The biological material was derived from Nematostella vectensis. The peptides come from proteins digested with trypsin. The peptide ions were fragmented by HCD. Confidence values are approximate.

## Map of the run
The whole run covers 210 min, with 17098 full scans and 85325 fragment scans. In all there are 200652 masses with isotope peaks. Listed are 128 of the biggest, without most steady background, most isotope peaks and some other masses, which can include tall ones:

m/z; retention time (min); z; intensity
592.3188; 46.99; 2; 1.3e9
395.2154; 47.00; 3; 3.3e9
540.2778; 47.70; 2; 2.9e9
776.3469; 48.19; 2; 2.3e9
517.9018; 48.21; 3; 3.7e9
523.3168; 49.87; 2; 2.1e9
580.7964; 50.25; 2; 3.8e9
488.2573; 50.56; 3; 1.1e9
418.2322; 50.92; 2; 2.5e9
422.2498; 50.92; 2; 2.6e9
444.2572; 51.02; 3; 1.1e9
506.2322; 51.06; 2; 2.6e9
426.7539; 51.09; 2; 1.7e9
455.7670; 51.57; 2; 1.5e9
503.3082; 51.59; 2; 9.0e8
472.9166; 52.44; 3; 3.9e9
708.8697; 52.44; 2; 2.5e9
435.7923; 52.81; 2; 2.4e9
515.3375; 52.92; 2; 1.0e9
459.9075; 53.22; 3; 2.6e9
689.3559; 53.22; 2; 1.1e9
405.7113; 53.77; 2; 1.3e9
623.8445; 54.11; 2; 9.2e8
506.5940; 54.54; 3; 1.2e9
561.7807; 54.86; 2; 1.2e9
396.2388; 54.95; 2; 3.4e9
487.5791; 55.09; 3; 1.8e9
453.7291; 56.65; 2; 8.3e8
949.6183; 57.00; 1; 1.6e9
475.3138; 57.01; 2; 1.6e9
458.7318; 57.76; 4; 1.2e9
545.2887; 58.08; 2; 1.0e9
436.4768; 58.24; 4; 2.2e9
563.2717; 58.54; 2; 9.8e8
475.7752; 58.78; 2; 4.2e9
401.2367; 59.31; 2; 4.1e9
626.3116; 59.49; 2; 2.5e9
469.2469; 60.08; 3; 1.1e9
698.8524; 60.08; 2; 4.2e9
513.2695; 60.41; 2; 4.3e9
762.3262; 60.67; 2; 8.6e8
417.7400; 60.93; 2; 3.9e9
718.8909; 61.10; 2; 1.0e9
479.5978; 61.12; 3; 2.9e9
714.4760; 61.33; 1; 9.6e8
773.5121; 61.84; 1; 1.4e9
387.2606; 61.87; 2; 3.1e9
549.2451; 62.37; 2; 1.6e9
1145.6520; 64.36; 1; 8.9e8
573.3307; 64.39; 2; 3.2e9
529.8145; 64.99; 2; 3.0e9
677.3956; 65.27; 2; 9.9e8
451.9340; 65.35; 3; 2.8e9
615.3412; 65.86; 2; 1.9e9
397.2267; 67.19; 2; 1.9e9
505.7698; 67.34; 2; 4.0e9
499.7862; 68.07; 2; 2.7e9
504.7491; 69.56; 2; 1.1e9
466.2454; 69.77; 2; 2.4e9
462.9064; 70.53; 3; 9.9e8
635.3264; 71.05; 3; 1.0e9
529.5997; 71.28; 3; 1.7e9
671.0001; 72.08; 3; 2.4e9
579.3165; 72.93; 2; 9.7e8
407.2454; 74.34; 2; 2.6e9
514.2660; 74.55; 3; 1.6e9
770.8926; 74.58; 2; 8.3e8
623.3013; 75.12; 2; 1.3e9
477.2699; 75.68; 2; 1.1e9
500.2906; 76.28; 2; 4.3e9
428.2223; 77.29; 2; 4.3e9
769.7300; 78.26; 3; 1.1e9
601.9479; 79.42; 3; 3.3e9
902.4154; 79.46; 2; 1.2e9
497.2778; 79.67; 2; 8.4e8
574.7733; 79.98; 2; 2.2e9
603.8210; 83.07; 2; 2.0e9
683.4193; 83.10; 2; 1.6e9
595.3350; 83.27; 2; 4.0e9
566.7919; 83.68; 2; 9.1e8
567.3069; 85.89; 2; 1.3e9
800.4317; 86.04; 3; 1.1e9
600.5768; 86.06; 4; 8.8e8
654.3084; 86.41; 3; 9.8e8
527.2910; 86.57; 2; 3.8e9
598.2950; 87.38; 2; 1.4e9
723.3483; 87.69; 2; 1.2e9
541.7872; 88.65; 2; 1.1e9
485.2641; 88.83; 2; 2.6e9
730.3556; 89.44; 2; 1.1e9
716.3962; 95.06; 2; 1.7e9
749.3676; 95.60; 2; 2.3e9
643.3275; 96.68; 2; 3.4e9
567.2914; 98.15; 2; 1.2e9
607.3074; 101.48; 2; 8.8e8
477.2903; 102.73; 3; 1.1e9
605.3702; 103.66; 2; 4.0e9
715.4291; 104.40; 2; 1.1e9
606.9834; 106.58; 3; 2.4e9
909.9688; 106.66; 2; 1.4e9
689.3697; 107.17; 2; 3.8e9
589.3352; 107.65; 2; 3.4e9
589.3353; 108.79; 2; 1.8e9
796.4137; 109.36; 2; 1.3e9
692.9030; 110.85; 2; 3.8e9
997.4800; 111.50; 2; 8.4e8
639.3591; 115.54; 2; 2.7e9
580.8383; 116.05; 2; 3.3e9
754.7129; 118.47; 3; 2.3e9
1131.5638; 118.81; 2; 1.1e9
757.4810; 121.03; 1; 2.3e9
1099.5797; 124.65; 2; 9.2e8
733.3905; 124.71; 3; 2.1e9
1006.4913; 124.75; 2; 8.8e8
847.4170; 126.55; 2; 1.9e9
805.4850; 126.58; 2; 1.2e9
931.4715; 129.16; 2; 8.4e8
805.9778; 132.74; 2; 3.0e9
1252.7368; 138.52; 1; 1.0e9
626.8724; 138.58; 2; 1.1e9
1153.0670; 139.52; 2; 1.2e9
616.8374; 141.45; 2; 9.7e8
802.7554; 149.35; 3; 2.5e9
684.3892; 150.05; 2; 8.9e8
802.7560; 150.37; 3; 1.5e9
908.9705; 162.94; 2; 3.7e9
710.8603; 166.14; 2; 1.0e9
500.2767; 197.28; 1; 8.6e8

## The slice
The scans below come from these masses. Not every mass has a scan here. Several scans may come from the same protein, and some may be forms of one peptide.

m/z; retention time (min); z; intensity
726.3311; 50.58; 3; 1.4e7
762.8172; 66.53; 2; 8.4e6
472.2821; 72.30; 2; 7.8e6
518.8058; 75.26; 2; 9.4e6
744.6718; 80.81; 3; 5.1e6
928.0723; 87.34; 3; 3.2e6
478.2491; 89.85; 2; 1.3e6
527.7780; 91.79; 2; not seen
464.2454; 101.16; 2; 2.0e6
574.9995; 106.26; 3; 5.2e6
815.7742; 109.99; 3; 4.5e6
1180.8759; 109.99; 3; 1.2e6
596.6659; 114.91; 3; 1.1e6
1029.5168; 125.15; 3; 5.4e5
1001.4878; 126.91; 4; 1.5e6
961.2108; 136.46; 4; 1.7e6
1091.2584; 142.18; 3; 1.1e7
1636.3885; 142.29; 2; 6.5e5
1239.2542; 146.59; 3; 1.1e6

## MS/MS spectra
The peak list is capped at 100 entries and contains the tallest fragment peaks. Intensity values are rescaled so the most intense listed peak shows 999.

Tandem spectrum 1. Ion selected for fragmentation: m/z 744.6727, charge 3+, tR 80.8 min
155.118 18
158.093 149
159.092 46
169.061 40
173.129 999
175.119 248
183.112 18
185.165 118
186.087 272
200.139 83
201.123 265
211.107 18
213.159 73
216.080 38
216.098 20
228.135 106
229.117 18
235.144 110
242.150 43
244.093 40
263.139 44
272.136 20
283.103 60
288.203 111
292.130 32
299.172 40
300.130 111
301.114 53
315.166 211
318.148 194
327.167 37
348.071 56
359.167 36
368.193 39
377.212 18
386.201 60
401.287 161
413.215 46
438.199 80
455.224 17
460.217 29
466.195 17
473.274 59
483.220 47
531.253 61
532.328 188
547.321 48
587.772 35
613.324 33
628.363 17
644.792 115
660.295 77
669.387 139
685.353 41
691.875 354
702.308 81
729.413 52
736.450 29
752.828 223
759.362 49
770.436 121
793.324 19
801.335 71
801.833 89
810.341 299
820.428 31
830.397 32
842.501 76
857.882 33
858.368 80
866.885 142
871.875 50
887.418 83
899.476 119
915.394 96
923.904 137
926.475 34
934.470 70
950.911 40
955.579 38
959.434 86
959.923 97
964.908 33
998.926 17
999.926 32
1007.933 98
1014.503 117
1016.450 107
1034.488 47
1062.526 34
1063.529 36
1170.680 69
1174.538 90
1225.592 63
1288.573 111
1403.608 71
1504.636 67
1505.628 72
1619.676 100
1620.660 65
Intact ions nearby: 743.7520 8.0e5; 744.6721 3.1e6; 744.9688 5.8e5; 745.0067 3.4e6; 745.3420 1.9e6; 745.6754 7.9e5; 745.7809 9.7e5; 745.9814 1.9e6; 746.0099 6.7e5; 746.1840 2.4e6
Annotation: no assignments
Peptide call: unassigned

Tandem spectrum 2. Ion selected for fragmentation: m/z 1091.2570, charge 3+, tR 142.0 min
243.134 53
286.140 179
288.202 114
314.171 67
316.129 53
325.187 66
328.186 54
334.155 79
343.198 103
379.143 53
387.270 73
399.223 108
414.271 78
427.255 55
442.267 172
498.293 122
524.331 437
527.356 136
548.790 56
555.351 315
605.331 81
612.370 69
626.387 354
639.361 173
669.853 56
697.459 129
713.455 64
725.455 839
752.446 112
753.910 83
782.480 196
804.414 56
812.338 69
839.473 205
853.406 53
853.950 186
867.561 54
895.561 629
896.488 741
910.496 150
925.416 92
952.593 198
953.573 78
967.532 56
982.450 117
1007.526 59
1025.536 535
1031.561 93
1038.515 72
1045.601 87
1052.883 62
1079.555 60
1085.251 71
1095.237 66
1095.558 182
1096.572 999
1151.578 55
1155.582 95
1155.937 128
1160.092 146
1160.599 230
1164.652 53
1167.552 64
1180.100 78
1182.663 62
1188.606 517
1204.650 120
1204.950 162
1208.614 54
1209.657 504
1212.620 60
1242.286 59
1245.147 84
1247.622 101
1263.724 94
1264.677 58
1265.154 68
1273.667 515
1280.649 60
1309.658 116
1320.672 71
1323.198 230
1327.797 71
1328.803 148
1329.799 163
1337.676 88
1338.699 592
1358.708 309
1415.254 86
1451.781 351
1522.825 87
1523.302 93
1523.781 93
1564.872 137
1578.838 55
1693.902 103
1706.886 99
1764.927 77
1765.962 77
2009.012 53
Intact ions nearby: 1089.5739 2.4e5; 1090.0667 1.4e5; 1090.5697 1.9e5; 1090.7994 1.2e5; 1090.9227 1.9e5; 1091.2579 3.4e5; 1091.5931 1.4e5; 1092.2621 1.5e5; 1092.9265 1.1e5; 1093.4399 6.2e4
Annotation: 286.140 [internal GLD]; 288.202 [y2]; 314.171 [internal VDV]; 325.187 [b3-H2O]; 328.186 [internal DVI]; 343.198 [b3]; 387.270 [y3]; 399.223 [internal DVIA]; 414.271 [a4]; 427.255 [internal VDVI]; 442.267 [b4]; 524.331 [y4]; 527.356 [a5]; 555.351 [b5]; 626.387 [b6]; 639.361 [y5]; 697.459 [a7]; 725.455 [b7]; 752.446 [y6]; 782.480 [b8]; 895.561 [b9]; 952.593 [b10]; 1085.251 [p-H2O+++]; 1096.572 [y20++]; 1151.578 [y21-H2O++]; 1160.599 [y21++]; 1180.100 [y22-H2O++]; 1265.154 [y24-H2O++]; 1522.825 [y29++]
Peptide call: KVDVIAVGIGQDVNEAELLEIAEGGLDHVIR, favoured, 75%

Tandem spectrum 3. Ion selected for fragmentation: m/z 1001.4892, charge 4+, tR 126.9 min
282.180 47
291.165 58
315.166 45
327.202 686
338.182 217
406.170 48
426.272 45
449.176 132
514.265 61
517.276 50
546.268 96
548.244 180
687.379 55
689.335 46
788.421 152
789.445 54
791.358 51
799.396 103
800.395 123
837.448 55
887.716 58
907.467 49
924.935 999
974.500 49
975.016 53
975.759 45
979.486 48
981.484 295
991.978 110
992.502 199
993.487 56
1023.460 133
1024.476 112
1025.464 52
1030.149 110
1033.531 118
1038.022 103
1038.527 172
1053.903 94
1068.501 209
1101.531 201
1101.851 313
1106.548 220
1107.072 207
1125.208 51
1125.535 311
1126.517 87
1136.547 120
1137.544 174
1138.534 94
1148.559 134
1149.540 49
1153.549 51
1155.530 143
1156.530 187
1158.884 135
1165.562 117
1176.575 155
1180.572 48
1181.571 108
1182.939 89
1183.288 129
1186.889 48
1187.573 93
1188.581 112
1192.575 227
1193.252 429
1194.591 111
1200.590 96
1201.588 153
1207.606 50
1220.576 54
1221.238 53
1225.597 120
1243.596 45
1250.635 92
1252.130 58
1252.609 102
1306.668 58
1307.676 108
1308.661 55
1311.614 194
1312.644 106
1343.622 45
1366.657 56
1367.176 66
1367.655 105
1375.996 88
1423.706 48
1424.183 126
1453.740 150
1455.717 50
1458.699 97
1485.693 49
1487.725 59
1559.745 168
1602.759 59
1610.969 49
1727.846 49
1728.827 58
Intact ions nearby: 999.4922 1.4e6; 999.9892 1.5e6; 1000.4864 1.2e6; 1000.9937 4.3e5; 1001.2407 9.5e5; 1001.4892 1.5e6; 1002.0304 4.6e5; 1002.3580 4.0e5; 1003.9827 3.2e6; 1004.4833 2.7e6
Annotation: 327.202 [b3]; 338.182 [y2]; 426.272 [b4]; 546.268 [y8++]; 791.358 [y13++]; 924.935 [y16++]; 981.484 [y17++]; 1038.022 [y18++]; 1038.527 [y18++ isotope]; 1101.851 [y28+++]; 1106.548 [y19++]; 1125.535 [y29+++]; 1243.596 [y21-NH3++]; 1252.130 [y21++]; 1366.657 [y23++]; 1367.655 [b13-NH3]; 1487.725 [y25++]; 1602.759 [y27++]
Peptide call: VNIVTTAVDN(deam)ELNDQYHIIPGIGNFGDRYFGTEYR isolated at M+1, uncertain, 50%; or VNIVTTAVDNELNDQYHIIPGIGNFGDRYFGTEYR isolated at M+2, outside chance, 15%; or VNIVTTAVDNELN(deam)DQYHIIPGIGNFGDRYFGTEYR isolated at M+1, outside chance, 15%; or VNIVTTAVDNELNDQ(deam)YHIIPGIGNFGDRYFGTEYR isolated at M+1, outside chance, 10%
Deamidation and a 13C precursor both add about 1 Da.

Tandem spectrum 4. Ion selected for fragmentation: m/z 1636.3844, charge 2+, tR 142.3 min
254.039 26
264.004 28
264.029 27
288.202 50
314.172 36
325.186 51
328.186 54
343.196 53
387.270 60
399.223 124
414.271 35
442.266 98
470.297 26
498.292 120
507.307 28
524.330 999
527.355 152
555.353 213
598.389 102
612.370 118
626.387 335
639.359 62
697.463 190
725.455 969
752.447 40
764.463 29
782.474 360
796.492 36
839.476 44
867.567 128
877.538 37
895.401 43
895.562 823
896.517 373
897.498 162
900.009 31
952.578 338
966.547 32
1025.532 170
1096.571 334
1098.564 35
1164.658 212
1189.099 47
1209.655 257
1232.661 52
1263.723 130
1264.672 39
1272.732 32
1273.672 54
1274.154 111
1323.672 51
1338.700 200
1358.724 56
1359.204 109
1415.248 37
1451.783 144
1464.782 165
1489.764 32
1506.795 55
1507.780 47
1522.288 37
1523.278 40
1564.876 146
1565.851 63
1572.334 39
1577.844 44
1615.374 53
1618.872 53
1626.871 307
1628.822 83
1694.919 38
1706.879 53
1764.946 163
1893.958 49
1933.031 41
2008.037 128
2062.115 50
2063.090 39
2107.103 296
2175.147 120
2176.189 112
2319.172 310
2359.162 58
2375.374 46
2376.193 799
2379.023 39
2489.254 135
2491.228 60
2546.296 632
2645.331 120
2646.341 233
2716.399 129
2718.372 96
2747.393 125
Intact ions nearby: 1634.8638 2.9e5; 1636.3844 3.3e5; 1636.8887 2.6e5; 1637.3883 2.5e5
Annotation: 288.202 [y2]; 314.172 [internal VDV]; 325.186 [b3-H2O]; 328.186 [internal DVI]; 343.196 [b3]; 387.270 [y3]; 399.223 [internal DVIA]; 414.271 [a4]; 442.266 [b4]; 507.307 [y4-NH3]; 524.330 [y4]; 527.355 [a5]; 555.353 [b5]; 598.389 [a6]; 626.387 [b6]; 639.359 [y5]; 697.463 [a7]; 725.455 [b7]; 752.447 [y6]; 764.463 [b8-H2O]; 782.474 [b8]; 867.567 [a9]; 877.538 [b9-H2O]; 895.562 [b9]; 952.578 [b10]; 1096.571 [y20++]; 1189.099 [y22++]; 1274.154 [y24++]; 1323.672 [y25++]; 1359.204 [y26++]; 1572.334 [y30++]; 2359.162 [y22-H2O]; 2646.341 [y25]
Peptide call: KVDVIAVGIGQDVNEAELLEIAEGGLDHVIR, favoured, 75%

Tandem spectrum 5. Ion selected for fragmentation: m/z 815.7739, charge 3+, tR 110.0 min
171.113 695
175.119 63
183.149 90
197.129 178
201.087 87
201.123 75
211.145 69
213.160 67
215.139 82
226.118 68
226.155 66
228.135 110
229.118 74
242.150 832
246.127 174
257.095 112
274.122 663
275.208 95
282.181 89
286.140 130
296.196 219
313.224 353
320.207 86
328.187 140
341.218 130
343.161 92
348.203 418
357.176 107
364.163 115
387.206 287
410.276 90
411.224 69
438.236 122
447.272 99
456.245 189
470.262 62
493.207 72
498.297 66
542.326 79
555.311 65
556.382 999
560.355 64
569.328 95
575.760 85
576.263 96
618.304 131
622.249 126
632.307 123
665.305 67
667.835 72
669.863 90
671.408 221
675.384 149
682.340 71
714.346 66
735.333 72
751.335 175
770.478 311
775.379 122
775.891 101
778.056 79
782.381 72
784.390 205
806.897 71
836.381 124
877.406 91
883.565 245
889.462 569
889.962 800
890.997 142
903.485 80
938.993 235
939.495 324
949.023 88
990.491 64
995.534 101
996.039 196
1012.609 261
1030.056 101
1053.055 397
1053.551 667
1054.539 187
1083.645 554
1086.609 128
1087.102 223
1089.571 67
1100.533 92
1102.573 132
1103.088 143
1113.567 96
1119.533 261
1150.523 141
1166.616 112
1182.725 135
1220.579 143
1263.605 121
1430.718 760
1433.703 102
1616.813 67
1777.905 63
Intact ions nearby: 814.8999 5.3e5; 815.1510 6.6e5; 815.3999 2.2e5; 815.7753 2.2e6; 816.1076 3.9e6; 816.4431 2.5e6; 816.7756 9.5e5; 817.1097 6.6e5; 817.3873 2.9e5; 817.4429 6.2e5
Annotation: 171.113 [b2]; 228.135 [internal GAV]; 242.150 [b3]; 286.140 [internal AVD]; 313.224 [a4]; 328.187 [internal VDL]; 341.218 [b4]; 343.161 [internal GAVD]; 348.203 [internal PLH]; 364.163 [y3]; 438.236 [b5-H2O]; 447.272 [internal VPLH]; 456.245 [b5]; 493.207 [y4]; 569.328 [b6]; 622.249 [y5]; 735.333 [y6]; 775.379 [y14-H2O++]; 784.390 [y14++]; 836.381 [y7]; 889.462 [y16++]; 889.962 [y16++ isotope]; 938.993 [y17++]; 939.495 [y17++ isotope]; 995.534 [y18++]; 996.039 [y18++ isotope]; 1053.055 [y19++]; 1053.551 [y19++ isotope]; 1119.533 [y10]; 1166.616 [y22++]; 1220.579 [y11]; 1430.718 [y13]; 1777.905 [y16]
Peptide call: LGAVDLVPLHPITPSVTLEEC(cam)GK, secure, 99%
Likely interfering peptide: LC(cam)LYDGKEGNLVAEIVDPALKK, charge 3, m/z 815.77; its peaks: 274.122 [b2]; 275.208 [y2]; 387.206 [b3]; 556.382 [y5]; 671.408 [y6]; 770.478 [y7]; 883.565 [y8]; 1012.609 [y9]; 1083.645 [y10]; 1150.523 [b10]; 1263.605 [b11]; 1433.703 [b13]

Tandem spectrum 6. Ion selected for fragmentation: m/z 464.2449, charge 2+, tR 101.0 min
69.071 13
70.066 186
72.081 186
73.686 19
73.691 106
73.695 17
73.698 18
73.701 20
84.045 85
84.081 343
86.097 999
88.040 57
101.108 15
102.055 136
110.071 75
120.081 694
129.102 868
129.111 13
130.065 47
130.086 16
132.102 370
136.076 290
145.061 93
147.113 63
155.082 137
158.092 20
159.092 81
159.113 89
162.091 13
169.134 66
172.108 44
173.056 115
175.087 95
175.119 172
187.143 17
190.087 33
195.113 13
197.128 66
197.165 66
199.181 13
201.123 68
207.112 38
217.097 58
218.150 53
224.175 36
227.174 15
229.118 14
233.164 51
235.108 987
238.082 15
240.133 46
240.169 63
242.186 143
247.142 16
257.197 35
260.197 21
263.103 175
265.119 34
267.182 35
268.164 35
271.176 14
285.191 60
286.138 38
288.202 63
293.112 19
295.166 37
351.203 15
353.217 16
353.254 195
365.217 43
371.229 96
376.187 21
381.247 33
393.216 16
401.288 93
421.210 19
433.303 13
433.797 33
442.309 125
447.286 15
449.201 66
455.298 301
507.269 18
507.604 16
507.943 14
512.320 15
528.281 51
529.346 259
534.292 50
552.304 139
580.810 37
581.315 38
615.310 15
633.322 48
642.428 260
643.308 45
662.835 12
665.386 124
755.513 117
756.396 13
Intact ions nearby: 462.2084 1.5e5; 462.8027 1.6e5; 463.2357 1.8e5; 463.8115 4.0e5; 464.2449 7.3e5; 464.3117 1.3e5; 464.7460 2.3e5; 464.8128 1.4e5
Annotation: 84.045 [immonium E-H2O]; 84.081 [immonium K-NH3]; 86.097 [immonium L/I]; 88.040 [a1]; 101.108 [immonium K]; 102.055 [immonium E]; 120.081 [immonium F]; 132.102 [y1]; 136.076 [immonium Y]; 235.108 [a2]; 263.103 [b2]; 295.166 [y2]; 353.217 [internal IKE-H2O]; 371.229 [internal IKE]; 376.187 [b3]; 421.210 [internal KEY]; 534.292 [y4-H2O]; 552.304 [y4]; 615.310 [b5-H2O]; 633.322 [b5]; 665.386 [y5]
Peptide call: DFIKEYL, favoured, 75%

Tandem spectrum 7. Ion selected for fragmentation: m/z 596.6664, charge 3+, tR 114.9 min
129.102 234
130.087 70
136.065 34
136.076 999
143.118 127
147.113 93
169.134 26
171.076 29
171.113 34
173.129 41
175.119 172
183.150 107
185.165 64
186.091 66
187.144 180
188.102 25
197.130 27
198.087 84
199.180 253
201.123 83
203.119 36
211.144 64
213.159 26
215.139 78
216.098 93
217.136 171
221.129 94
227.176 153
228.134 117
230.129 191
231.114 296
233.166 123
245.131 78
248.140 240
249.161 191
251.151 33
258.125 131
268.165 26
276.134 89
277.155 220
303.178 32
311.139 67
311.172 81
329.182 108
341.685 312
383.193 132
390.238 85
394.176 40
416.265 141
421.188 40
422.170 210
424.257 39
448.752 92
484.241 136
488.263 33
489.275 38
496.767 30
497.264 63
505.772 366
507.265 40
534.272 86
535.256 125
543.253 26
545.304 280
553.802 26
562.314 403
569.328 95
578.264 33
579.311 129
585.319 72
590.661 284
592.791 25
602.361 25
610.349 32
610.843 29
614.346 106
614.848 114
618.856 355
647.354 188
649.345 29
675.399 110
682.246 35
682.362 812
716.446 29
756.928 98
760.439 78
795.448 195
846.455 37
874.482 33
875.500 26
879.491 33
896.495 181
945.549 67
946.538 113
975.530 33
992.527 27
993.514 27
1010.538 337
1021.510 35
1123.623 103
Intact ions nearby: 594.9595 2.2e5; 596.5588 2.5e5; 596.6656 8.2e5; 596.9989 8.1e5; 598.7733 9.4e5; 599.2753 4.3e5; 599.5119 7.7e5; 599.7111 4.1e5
Annotation: 136.076 [immonium Y]; 175.119 [y1]; 187.144 [internal TI-CO]; 188.102 [internal NT-CO]; 197.130 [internal TI-H2O]; 198.087 [internal NT-H2O]; 199.180 [internal LL-CO]; 215.139 [internal TI]; 216.098 [internal NT]; 227.176 [internal LL]; 228.134 [internal IN]; 248.140 [a2]; 249.161 [internal YL-CO]; 251.151 [internal IH]; 258.125 [b2-H2O]; 276.134 [b2]; 277.155 [internal YL]; 303.178 [y2]; 311.139 [internal FY]; 311.172 [internal INT-H2O]; 329.182 [internal INT]; 341.685 [y5++]; 390.238 [internal YLL]; 416.265 [y3]; 421.188 [b3-H2O]; 422.170 [b3-NH3]; 448.752 [y7++]; 496.767 [y8-H2O++]; 497.264 [y8-NH3++]; 505.772 [y8++]; 534.272 [b4-H2O]; 535.256 [b4-NH3]; 545.304 [y4]; 553.802 [y9-NH3++]; 562.314 [y9++]; 590.661 [p-H2O+++]; 610.349 [y10-NH3++]; 618.856 [y10++]; 647.354 [b5-H2O]; 675.399 [y11++]; 682.362 [y5]; 756.928 [y12++]; 760.439 [b6-H2O]; 795.448 [y6]; 874.482 [b7-H2O]; 896.495 [y7]; 975.530 [b8-H2O]; 992.527 [y8-H2O]; 993.514 [y8-NH3]; 1010.538 [y8]; 1123.623 [y9]
Peptide call: QFYLLINTIHELQR, secure, 99%

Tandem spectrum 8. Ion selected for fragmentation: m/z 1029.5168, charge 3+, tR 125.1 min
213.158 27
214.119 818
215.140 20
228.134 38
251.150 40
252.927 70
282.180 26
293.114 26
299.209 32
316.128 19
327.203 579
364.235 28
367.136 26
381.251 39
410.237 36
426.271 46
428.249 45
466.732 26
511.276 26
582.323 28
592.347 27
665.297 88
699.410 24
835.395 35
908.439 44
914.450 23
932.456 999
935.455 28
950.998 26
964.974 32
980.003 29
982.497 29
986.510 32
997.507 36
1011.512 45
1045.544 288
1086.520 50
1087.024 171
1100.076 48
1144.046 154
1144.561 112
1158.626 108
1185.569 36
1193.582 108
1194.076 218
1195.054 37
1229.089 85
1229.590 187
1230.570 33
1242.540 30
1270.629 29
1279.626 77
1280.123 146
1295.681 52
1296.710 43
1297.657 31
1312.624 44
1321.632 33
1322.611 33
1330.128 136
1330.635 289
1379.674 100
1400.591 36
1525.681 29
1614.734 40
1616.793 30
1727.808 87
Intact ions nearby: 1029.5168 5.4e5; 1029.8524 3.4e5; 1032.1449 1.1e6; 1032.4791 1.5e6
Annotation: 213.158 [internal IV]; 214.119 [b2]; 228.134 [internal NI]; 251.150 [internal HI]; 299.209 [a3]; 327.203 [b3]; 364.235 [internal HII]; 381.251 [internal IIPG]; 426.271 [b4]; 428.249 [internal NIVT]; 466.732 [y9++]; 665.297 [y6]; 699.410 [b7]; 835.395 [y8]; 908.439 [y16++]; 914.450 [y9-H2O]; 932.456 [y9]; 964.974 [y17++]; 1011.512 [b18-H2O++]; 1045.544 [y10]; 1086.520 [y19++]; 1087.024 [y19++ isotope]; 1144.046 [y20++]; 1158.626 [y11]; 1193.582 [y21++]; 1194.076 [y21++ isotope]; 1229.089 [y22++]; 1229.590 [y22++ isotope]; 1270.629 [y23-H2O++]; 1279.626 [y23++]; 1280.123 [y23++ isotope]; 1295.681 [y12]; 1321.632 [y24-NH3++]; 1330.128 [y24++]; 1330.635 [y24++ isotope]; 1379.674 [y25++]
Peptide call: VNIVTTAVDNELNDQYHIIPGIGNFGDR isolated at M+2, secure, 99%

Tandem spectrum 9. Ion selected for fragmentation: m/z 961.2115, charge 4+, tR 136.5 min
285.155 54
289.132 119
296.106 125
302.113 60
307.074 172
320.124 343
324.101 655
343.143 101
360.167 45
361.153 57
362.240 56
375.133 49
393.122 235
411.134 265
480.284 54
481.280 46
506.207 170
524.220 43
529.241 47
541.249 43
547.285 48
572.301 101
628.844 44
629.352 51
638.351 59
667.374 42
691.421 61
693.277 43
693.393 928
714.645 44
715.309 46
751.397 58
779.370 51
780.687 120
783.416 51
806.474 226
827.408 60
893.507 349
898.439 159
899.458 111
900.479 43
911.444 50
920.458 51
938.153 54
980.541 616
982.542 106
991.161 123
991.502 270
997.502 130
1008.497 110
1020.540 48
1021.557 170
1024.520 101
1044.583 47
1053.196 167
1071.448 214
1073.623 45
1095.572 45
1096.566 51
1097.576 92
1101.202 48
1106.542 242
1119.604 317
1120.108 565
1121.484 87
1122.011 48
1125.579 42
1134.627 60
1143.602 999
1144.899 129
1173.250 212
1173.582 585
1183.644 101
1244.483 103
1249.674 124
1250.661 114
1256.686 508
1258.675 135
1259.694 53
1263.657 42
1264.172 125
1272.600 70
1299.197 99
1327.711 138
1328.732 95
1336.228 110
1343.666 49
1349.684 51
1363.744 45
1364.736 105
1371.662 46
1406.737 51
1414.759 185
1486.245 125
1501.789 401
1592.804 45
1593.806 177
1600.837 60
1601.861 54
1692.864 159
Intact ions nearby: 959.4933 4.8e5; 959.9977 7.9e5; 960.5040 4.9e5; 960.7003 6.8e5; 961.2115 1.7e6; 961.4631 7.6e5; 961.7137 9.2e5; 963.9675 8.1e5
Annotation: 289.132 [internal C(cam)K]; 296.106 [a2]; 324.101 [b2]; 343.143 [internal C(cam)SL-H2O]; 360.167 [internal AC(cam)K]; 361.153 [internal C(cam)SL]; 362.240 [y3]; 375.133 [internal VC(cam)D]; 393.122 [b3-H2O]; 411.134 [b3]; 506.207 [b4-H2O]; 524.220 [b4]; 547.285 [internal PSFSK]; 572.301 [y10++]; 628.844 [y11++]; 629.352 [y11++ isotope]; 693.393 [y6]; 751.397 [y14++]; 806.474 [y7]; 893.507 [y8]; 899.458 [y17-NH3++]; 980.541 [y9]; 991.161 [y28+++]; 991.502 [y28+++ isotope]; 1053.196 [y30+++]; 1071.448 [b19++]; 1106.542 [y31+++]; 1119.604 [y22++]; 1120.108 [y22++ isotope]; 1125.579 [y10-H2O]; 1143.602 [y10]; 1173.250 [y33+++]; 1173.582 [y33+++ isotope]; 1183.644 [y23++]; 1244.483 [b10]; 1256.686 [y11]; 1263.657 [y24++]; 1299.197 [y25++]; 1327.711 [y12]; 1414.759 [y13]; 1486.245 [y28++]; 1501.789 [y14]; 1600.837 [y15]
Peptide call: YC(cam)SLC(cam)SVC(cam)DVAC(cam)KPGGIVDVVSSAIYSSLPSFSKK isolated at M+1, secure, 99%

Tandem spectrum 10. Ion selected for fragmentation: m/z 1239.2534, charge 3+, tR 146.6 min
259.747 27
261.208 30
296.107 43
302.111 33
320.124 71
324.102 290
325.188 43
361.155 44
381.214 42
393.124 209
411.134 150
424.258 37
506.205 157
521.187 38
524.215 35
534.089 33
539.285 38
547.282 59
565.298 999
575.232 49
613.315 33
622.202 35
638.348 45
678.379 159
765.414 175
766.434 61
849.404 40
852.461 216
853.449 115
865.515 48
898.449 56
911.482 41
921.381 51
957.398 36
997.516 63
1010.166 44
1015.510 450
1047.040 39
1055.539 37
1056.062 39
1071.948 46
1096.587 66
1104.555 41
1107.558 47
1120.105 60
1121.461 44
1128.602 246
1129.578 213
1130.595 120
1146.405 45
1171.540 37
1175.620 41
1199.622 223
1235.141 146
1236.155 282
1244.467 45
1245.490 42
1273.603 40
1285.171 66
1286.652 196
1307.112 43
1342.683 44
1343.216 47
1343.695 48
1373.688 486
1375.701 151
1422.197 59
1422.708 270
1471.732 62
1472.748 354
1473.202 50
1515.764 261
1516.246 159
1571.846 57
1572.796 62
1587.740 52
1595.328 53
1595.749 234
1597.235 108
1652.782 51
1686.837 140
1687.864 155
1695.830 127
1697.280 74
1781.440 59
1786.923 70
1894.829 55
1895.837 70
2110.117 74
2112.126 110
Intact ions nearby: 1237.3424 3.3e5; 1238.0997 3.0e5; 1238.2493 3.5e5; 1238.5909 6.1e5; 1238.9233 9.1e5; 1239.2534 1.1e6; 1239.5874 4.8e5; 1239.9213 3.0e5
Annotation: 296.107 [a2]; 324.102 [b2]; 325.188 [internal PGGI]; 361.155 [internal C(cam)SL]; 381.214 [y3]; 393.124 [b3-H2O]; 411.134 [b3]; 424.258 [internal PGGIV]; 506.205 [b4-H2O]; 521.187 [internal C(cam)SLC(cam)]; 524.215 [b4]; 539.285 [internal PGGIVD]; 547.282 [y5-H2O]; 565.298 [y5]; 678.379 [y6]; 765.414 [y7]; 852.461 [y8]; 997.516 [y9-H2O]; 1015.510 [y9]; 1047.040 [y21-NH3++]; 1055.539 [y21++]; 1128.602 [y10]; 1199.622 [y11]; 1235.141 [y24++]; 1244.467 [b10]; 1286.652 [y12]; 1373.688 [y13]; 1422.197 [y27++]; 1422.708 [y27++ isotope]; 1471.732 [y28++]; 1472.748 [y14]; 1571.846 [y15]; 1686.837 [y16]; 2110.117 [y21]
Peptide call: YC(cam)SLC(cam)SVC(cam)DVAC(cam)KPGGIVDVVSSAIYSSLPSFSK isolated at M+3, secure, 99%

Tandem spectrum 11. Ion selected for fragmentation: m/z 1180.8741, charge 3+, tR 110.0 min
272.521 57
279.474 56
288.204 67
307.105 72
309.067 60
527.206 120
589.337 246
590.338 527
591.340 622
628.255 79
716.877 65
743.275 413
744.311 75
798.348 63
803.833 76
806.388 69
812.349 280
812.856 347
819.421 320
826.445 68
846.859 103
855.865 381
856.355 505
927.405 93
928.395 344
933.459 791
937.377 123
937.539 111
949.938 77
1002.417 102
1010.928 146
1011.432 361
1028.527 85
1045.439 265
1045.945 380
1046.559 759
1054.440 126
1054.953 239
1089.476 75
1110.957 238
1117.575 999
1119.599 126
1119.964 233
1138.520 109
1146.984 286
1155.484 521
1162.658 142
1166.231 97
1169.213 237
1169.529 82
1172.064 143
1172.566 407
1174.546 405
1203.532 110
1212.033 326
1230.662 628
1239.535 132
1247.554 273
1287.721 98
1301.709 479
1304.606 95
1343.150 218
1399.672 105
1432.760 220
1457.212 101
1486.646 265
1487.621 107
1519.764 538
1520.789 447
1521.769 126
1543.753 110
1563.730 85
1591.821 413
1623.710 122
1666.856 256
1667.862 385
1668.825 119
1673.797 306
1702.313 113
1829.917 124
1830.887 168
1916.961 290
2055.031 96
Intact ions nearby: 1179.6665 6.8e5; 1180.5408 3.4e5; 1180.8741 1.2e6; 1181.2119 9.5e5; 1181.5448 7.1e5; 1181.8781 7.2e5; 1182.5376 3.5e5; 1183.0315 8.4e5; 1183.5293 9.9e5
Annotation: 288.204 [y2]; 527.206 [b5]; 628.255 [b6]; 716.877 [y13++]; 743.275 [b7]; 803.833 [b15-NH3++]; 812.349 [b15++]; 812.856 [b15++ isotope]; 819.421 [y7]; 846.859 [b16-H2O++]; 855.865 [b16++]; 856.355 [b8]; 927.405 [b9]; 928.395 [b17-H2O++]; 933.459 [y8]; 937.377 [b17++]; 1002.417 [b18-NH3++]; 1010.928 [b18++]; 1011.432 [b18++ isotope]; 1028.527 [y9-H2O]; 1045.439 [b19-H2O++]; 1045.945 [b19-NH3++]; 1046.559 [y9]; 1054.440 [b19++]; 1110.957 [b20-H2O++]; 1117.575 [y10]; 1119.964 [b20++]; 1138.520 [b11-H2O]; 1146.984 [b21-NH3++]; 1155.484 [b21++]; 1174.546 [p-H2O+++]; 1203.532 [b22-NH3++]; 1212.033 [b22++]; 1230.662 [y11]; 1247.554 [b23++]; 1301.709 [y12]; 1432.760 [y13]; 1486.646 [b14]; 1519.764 [y14]; 1623.710 [b15]; 1666.856 [y15]; 1667.862 [y15 isotope]; 1829.917 [y16]; 1916.961 [y17]
Peptide call: HGTC(cam)ATDLAQTSNEHSYFSMALALNSNC(cam)GLLR isolated at M+1, probable, 90%

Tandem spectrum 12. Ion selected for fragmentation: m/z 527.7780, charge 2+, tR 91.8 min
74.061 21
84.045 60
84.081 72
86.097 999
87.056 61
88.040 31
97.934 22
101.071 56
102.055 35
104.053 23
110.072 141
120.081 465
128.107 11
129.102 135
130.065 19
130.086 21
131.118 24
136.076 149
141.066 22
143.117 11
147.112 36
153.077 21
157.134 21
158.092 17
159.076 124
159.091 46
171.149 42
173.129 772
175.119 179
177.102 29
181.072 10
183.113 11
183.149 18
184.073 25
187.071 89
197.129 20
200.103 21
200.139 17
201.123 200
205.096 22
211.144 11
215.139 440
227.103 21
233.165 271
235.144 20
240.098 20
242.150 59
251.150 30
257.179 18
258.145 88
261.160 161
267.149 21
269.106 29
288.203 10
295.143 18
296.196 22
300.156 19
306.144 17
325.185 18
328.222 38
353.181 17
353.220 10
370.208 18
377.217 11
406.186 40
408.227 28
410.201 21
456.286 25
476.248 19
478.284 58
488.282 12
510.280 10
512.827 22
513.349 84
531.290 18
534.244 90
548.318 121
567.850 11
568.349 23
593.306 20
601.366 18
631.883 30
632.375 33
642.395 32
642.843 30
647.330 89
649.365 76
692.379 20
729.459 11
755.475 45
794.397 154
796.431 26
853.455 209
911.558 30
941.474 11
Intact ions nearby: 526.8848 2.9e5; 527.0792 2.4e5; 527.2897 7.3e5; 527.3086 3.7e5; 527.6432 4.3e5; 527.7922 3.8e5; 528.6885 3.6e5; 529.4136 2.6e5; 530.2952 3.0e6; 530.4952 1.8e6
Annotation: 84.045 [immonium Q-NH3]; 86.097 [immonium L/I]; 101.071 [immonium Q]; 120.081 [immonium F]; 158.092 [y1-NH3]; 175.119 [y1]; 233.165 [a2]; 261.160 [b2]; 406.186 [y3]; 408.227 [b3]; 534.244 [y4]; 647.330 [y5]; 649.365 [b5]; 794.397 [y6]; 941.474 [y7]
Peptide call: LFFLQAC(cam)R, probable, 90%; or LFFIQAC(cam)R, outside chance, 5%
The sequence fits with Ile and with Leu.
Likely interfering peptide: DALQQLGVIEPIKR, charge 3, m/z 527.31; its peaks: 187.071 [b2]; 300.156 [b3]; 513.349 [y4]; 642.395 [y5]; 755.475 [y6]

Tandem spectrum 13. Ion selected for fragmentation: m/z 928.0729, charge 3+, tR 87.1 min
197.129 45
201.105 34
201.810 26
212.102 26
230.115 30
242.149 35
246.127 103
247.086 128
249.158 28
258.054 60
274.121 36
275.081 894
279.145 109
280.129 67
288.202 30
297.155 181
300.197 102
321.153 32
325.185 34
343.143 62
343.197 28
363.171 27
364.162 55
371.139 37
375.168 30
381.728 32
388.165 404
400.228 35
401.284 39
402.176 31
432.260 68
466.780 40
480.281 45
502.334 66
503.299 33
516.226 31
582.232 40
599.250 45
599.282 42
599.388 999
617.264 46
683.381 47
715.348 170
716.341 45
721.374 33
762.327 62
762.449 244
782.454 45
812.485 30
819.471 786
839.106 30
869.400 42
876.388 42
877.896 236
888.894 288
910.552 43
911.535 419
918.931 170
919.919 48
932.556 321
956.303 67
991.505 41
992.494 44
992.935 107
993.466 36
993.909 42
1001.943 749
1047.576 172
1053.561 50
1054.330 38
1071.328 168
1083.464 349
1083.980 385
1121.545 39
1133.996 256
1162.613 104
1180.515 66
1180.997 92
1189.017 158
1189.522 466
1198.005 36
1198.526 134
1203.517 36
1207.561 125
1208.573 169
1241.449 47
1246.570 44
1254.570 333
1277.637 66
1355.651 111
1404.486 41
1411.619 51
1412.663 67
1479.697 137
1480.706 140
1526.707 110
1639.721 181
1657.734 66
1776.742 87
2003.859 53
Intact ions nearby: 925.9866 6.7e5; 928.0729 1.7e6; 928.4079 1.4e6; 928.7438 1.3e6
Annotation: 212.102 [internal QT-H2O]; 230.115 [internal QT]; 242.149 [internal IQ]; 246.127 [internal C(cam)I-CO]; 247.086 [a2]; 258.054 [b2-NH3]; 274.121 [internal C(cam)I]; 275.081 [b2]; 288.202 [y2]; 300.197 [y5++]; 325.185 [internal IQT-H2O]; 343.197 [internal IQT]; 364.162 [internal PEH]; 371.139 [b3-NH3]; 381.728 [y6++]; 388.165 [b3]; 401.284 [y3]; 466.780 [y8++]; 502.334 [y4]; 516.226 [b4]; 599.388 [y5]; 617.264 [b5]; 762.327 [b6-H2O]; 762.449 [y6]; 819.471 [y7]; 888.894 [y15++]; 932.556 [y8]; 992.935 [y17-H2O++]; 1001.943 [y17++]; 1047.576 [y9]; 1083.464 [y18++]; 1133.996 [y19++]; 1162.613 [y10]; 1189.017 [y20-H2O++]; 1189.522 [y20-NH3++]; 1254.570 [y21++]; 1277.637 [y11]; 1479.697 [y13]; 1480.706 [y13 isotope]; 1639.721 [y14]
Peptide call: NC(cam)IQTYPEHC(cam)SDDDDLGYPTIIR, secure, 99%

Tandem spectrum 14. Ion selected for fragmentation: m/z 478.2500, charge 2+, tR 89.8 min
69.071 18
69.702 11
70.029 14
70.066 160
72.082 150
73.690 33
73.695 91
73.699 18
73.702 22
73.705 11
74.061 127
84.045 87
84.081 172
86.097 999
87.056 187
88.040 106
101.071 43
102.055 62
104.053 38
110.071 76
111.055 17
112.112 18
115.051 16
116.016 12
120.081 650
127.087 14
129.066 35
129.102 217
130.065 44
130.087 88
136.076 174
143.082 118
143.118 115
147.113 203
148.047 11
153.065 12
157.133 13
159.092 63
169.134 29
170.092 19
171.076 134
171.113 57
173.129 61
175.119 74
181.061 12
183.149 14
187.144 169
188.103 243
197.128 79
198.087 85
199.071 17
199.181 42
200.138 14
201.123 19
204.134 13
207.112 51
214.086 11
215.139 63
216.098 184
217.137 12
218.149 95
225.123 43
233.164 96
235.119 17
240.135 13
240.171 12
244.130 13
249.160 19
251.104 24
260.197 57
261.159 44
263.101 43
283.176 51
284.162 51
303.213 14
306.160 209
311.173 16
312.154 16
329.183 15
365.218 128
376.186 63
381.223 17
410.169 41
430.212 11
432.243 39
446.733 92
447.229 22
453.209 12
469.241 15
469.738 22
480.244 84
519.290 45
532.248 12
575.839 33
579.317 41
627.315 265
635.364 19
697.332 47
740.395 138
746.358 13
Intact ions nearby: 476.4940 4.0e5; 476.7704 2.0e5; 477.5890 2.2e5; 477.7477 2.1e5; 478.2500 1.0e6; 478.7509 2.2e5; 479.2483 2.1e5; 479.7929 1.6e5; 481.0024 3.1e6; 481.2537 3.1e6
Annotation: 74.061 [immonium T]; 84.081 [immonium K-NH3]; 86.097 [immonium L/I]; 87.056 [a1]; 88.040 [immonium D]; 120.081 [immonium F]; 129.102 [y1-H2O]; 130.087 [y1-NH3]; 147.113 [y1]; 187.144 [internal TL-CO]; 188.103 [a2]; 197.128 [internal TL-H2O]; 198.087 [b2-H2O]; 199.071 [b2-NH3]; 200.138 [y2-H2O]; 201.123 [y2-NH3]; 215.139 [internal TL]; 216.098 [b2]; 218.149 [y2]; 233.164 [internal LF-CO]; 261.159 [internal LF]; 263.101 [internal FD]; 311.173 [b3-H2O]; 312.154 [b3-NH3]; 329.183 [b3]; 365.218 [y3]; 376.186 [internal LFD]; 410.169 [internal FDF]; 469.241 [p-H2O++]; 469.738 [p-NH3++]; 480.244 [y4]; 627.315 [y5]; 740.395 [y6]
Peptide call: NTLFDFAK, secure, 99%

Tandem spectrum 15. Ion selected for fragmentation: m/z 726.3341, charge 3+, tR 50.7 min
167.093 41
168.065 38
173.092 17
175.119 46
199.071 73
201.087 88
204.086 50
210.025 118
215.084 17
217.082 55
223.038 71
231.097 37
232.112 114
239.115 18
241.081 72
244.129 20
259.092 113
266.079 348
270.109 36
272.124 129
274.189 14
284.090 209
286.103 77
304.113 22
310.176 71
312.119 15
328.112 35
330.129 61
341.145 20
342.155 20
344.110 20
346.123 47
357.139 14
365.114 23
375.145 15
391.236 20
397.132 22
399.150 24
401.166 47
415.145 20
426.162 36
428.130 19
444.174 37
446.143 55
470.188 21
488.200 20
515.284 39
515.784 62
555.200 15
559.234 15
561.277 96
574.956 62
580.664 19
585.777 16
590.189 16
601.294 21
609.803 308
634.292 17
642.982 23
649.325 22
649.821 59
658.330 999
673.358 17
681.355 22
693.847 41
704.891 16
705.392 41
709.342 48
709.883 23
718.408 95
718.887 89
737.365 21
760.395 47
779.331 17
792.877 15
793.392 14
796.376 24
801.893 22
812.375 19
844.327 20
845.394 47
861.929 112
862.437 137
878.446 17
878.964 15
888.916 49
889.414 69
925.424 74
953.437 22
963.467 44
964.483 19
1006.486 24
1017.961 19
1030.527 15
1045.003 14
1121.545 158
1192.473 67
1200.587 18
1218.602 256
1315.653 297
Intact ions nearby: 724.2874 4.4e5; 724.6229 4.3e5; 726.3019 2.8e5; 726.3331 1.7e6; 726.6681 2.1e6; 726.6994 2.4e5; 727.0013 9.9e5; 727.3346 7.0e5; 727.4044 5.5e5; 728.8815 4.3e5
Annotation: 173.092 [internal AE-CO]; 199.071 [internal ES-H2O]; 201.087 [internal AE]; 217.082 [internal ES]; 231.097 [internal EE-CO]; 241.081 [internal EE-H2O]; 244.129 [a3]; 259.092 [internal EE]; 272.124 [b3]; 286.103 [internal ESS-H2O]; 304.113 [internal ESS]; 310.176 [y2]; 312.119 [internal AEE-H2O]; 328.112 [internal EES-H2O]; 330.129 [internal AEE]; 346.123 [internal EES]; 391.236 [internal PPPV]; 401.166 [b4]; 470.188 [b5-H2O]; 488.200 [b5]; 561.277 [y9++]; 601.294 [y10-NH3++]; 609.803 [y10++]; 649.325 [y11-H2O++]; 649.821 [y11-NH3++]; 658.330 [y11++]; 681.355 [y5]; 693.847 [y12++]; 737.365 [y13++]; 792.877 [y14-H2O++]; 796.376 [y6]; 801.893 [y14++]; 844.327 [b9-H2O]; 845.394 [y15++]; 888.916 [y16++]; 889.414 [y16++ isotope]; 925.424 [y7]; 953.437 [y17++]; 1006.486 [y8-H2O]; 1017.961 [y18++]; 1121.545 [y9]; 1200.587 [y10-H2O]; 1218.602 [y10]; 1315.653 [y11]
Peptide call: AAEESSESAPPPVEDENKYK, secure, 99%

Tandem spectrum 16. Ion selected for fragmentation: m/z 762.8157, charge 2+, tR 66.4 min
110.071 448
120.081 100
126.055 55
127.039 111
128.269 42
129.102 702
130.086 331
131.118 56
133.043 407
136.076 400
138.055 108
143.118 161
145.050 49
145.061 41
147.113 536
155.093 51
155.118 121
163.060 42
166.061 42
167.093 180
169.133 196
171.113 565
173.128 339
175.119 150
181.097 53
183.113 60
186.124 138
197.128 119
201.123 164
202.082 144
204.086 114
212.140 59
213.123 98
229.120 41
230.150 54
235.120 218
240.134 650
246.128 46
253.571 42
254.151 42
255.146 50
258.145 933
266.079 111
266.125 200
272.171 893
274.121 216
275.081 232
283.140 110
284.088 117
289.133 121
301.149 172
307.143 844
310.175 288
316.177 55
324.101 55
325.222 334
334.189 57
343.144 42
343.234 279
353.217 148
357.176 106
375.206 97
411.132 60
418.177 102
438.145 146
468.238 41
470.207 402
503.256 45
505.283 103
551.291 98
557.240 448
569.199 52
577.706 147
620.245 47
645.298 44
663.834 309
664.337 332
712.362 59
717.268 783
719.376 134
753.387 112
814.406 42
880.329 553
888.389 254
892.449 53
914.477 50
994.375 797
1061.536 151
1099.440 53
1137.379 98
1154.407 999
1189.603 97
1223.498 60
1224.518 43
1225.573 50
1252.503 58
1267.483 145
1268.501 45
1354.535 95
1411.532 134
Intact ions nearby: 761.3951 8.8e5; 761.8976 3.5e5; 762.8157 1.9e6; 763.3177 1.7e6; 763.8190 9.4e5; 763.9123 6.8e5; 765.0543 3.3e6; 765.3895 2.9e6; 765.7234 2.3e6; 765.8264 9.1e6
Annotation: 129.102 [y1-H2O]; 130.086 [y1-NH3]; 133.043 [immonium C(cam)]; 136.076 [immonium Y]; 143.118 [a2]; 145.061 [internal GS]; 147.113 [y1]; 171.113 [b2]; 173.128 [internal SL-CO]; 183.113 [internal SL-H2O]; 201.123 [internal SL]; 230.150 [a3]; 240.134 [b3-H2O]; 246.128 [internal LC(cam)-CO]; 258.145 [b3]; 274.121 [internal LC(cam)]; 275.081 [internal C(cam)N]; 289.133 [y2-H2O]; 307.143 [y2]; 324.101 [internal YC(cam)]; 353.217 [b4-H2O]; 411.132 [internal YC(cam)S]; 418.177 [internal GSLC(cam)]; 438.145 [internal C(cam)NY]; 470.207 [y3]; 557.240 [y4]; 569.199 [y8-NH3++]; 577.706 [y8++]; 645.298 [b6]; 717.268 [y5]; 880.329 [y6]; 994.375 [y7]; 1137.379 [y8-NH3]; 1154.407 [y8]; 1267.483 [y9]; 1354.535 [y10]; 1411.532 [y11]
Peptide call: LGSLC(cam)NYC(cam)SYC(cam)K, secure, 99%

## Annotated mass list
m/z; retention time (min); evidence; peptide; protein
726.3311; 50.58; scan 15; AAEESSESAPPPVEDENKYK; Sarcoplasmic reticulum histidine-rich calcium-binding protein (A7RUU1)
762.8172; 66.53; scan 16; LGSLC(cam)NYC(cam)SYC(cam)K; Sarcoplasmic reticulum histidine-rich calcium-binding protein (A7RUU1)
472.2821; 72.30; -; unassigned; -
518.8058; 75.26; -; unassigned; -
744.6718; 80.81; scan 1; unassigned; -
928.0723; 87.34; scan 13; NC(cam)IQTYPEHC(cam)SDDDDLGYPTIIR; Uncharacterized protein (A7RJ98)
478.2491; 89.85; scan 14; NTLFDFAK; Caspase-8 (A7S4V9)
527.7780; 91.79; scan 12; LFFLQAC(cam)R; Caspase-8 (A7S4V9)
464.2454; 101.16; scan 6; DFIKEYL (uncertain); Sarcoplasmic reticulum histidine-rich calcium-binding protein (A7RUU1), if the peptide is right
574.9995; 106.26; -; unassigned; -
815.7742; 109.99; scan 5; LGAVDLVPLHPITPSVTLEEC(cam)GK; glutamate formimidoyltransferase (A7RUE4)
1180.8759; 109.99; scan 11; HGTC(cam)ATDLAQTSNEHSYFSMALALNSNC(cam)GLLR isolated at M+1; -
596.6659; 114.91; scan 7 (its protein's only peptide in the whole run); QFYLLINTIHELQR; thoc7 (rests on one peptide)
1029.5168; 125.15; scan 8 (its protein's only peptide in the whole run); VNIVTTAVDNELNDQYHIIPGIGNFGDR isolated at M+2; uridine/cytidine kinase (A7S545) (rests on one peptide)
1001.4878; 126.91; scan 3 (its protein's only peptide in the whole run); VNIVTTAVDN(deam)ELNDQYHIIPGIGNFGDRYFGTEYR isolated at M+1 (uncertain); uridine/cytidine kinase (A7S545) (rests on one peptide)
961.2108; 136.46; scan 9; YC(cam)SLC(cam)SVC(cam)DVAC(cam)KPGGIVDVVSSAIYSSLPSFSKK isolated at M+1; Sarcoplasmic reticulum histidine-rich calcium-binding protein (A7RUU1)
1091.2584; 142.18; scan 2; KVDVIAVGIGQDVNEAELLEIAEGGLDHVIR (uncertain); -
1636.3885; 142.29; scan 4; KVDVIAVGIGQDVNEAELLEIAEGGLDHVIR (uncertain); -
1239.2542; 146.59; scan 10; YC(cam)SLC(cam)SVC(cam)DVAC(cam)KPGGIVDVVSSAIYSSLPSFSK isolated at M+3; Sarcoplasmic reticulum histidine-rich calcium-binding protein (A7RUU1)

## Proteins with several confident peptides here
- Scans 3 and 8: 2 peptides of uridine/cytidine kinase (NEMVEDRAFT_v1g206949, A7S545). These scans cover residues 526-560 of its 564 residues.
- Scans 9, 10, 15 and 16: 4 peptides of Sarcoplasmic reticulum histidine-rich calcium-binding protein (NEMVEDRAFT_v1g232294, A7RUU1). These scans cover residues 35-66 and 160-194 of its 214 residues. Scan 6 may belong here too.
- Scans 12 and 14: 2 peptides of Caspase-8 (NEMVEDRAFT_v1g234921, A7S4V9). These scans cover residues 180-187 and 240-247 of its 358 residues.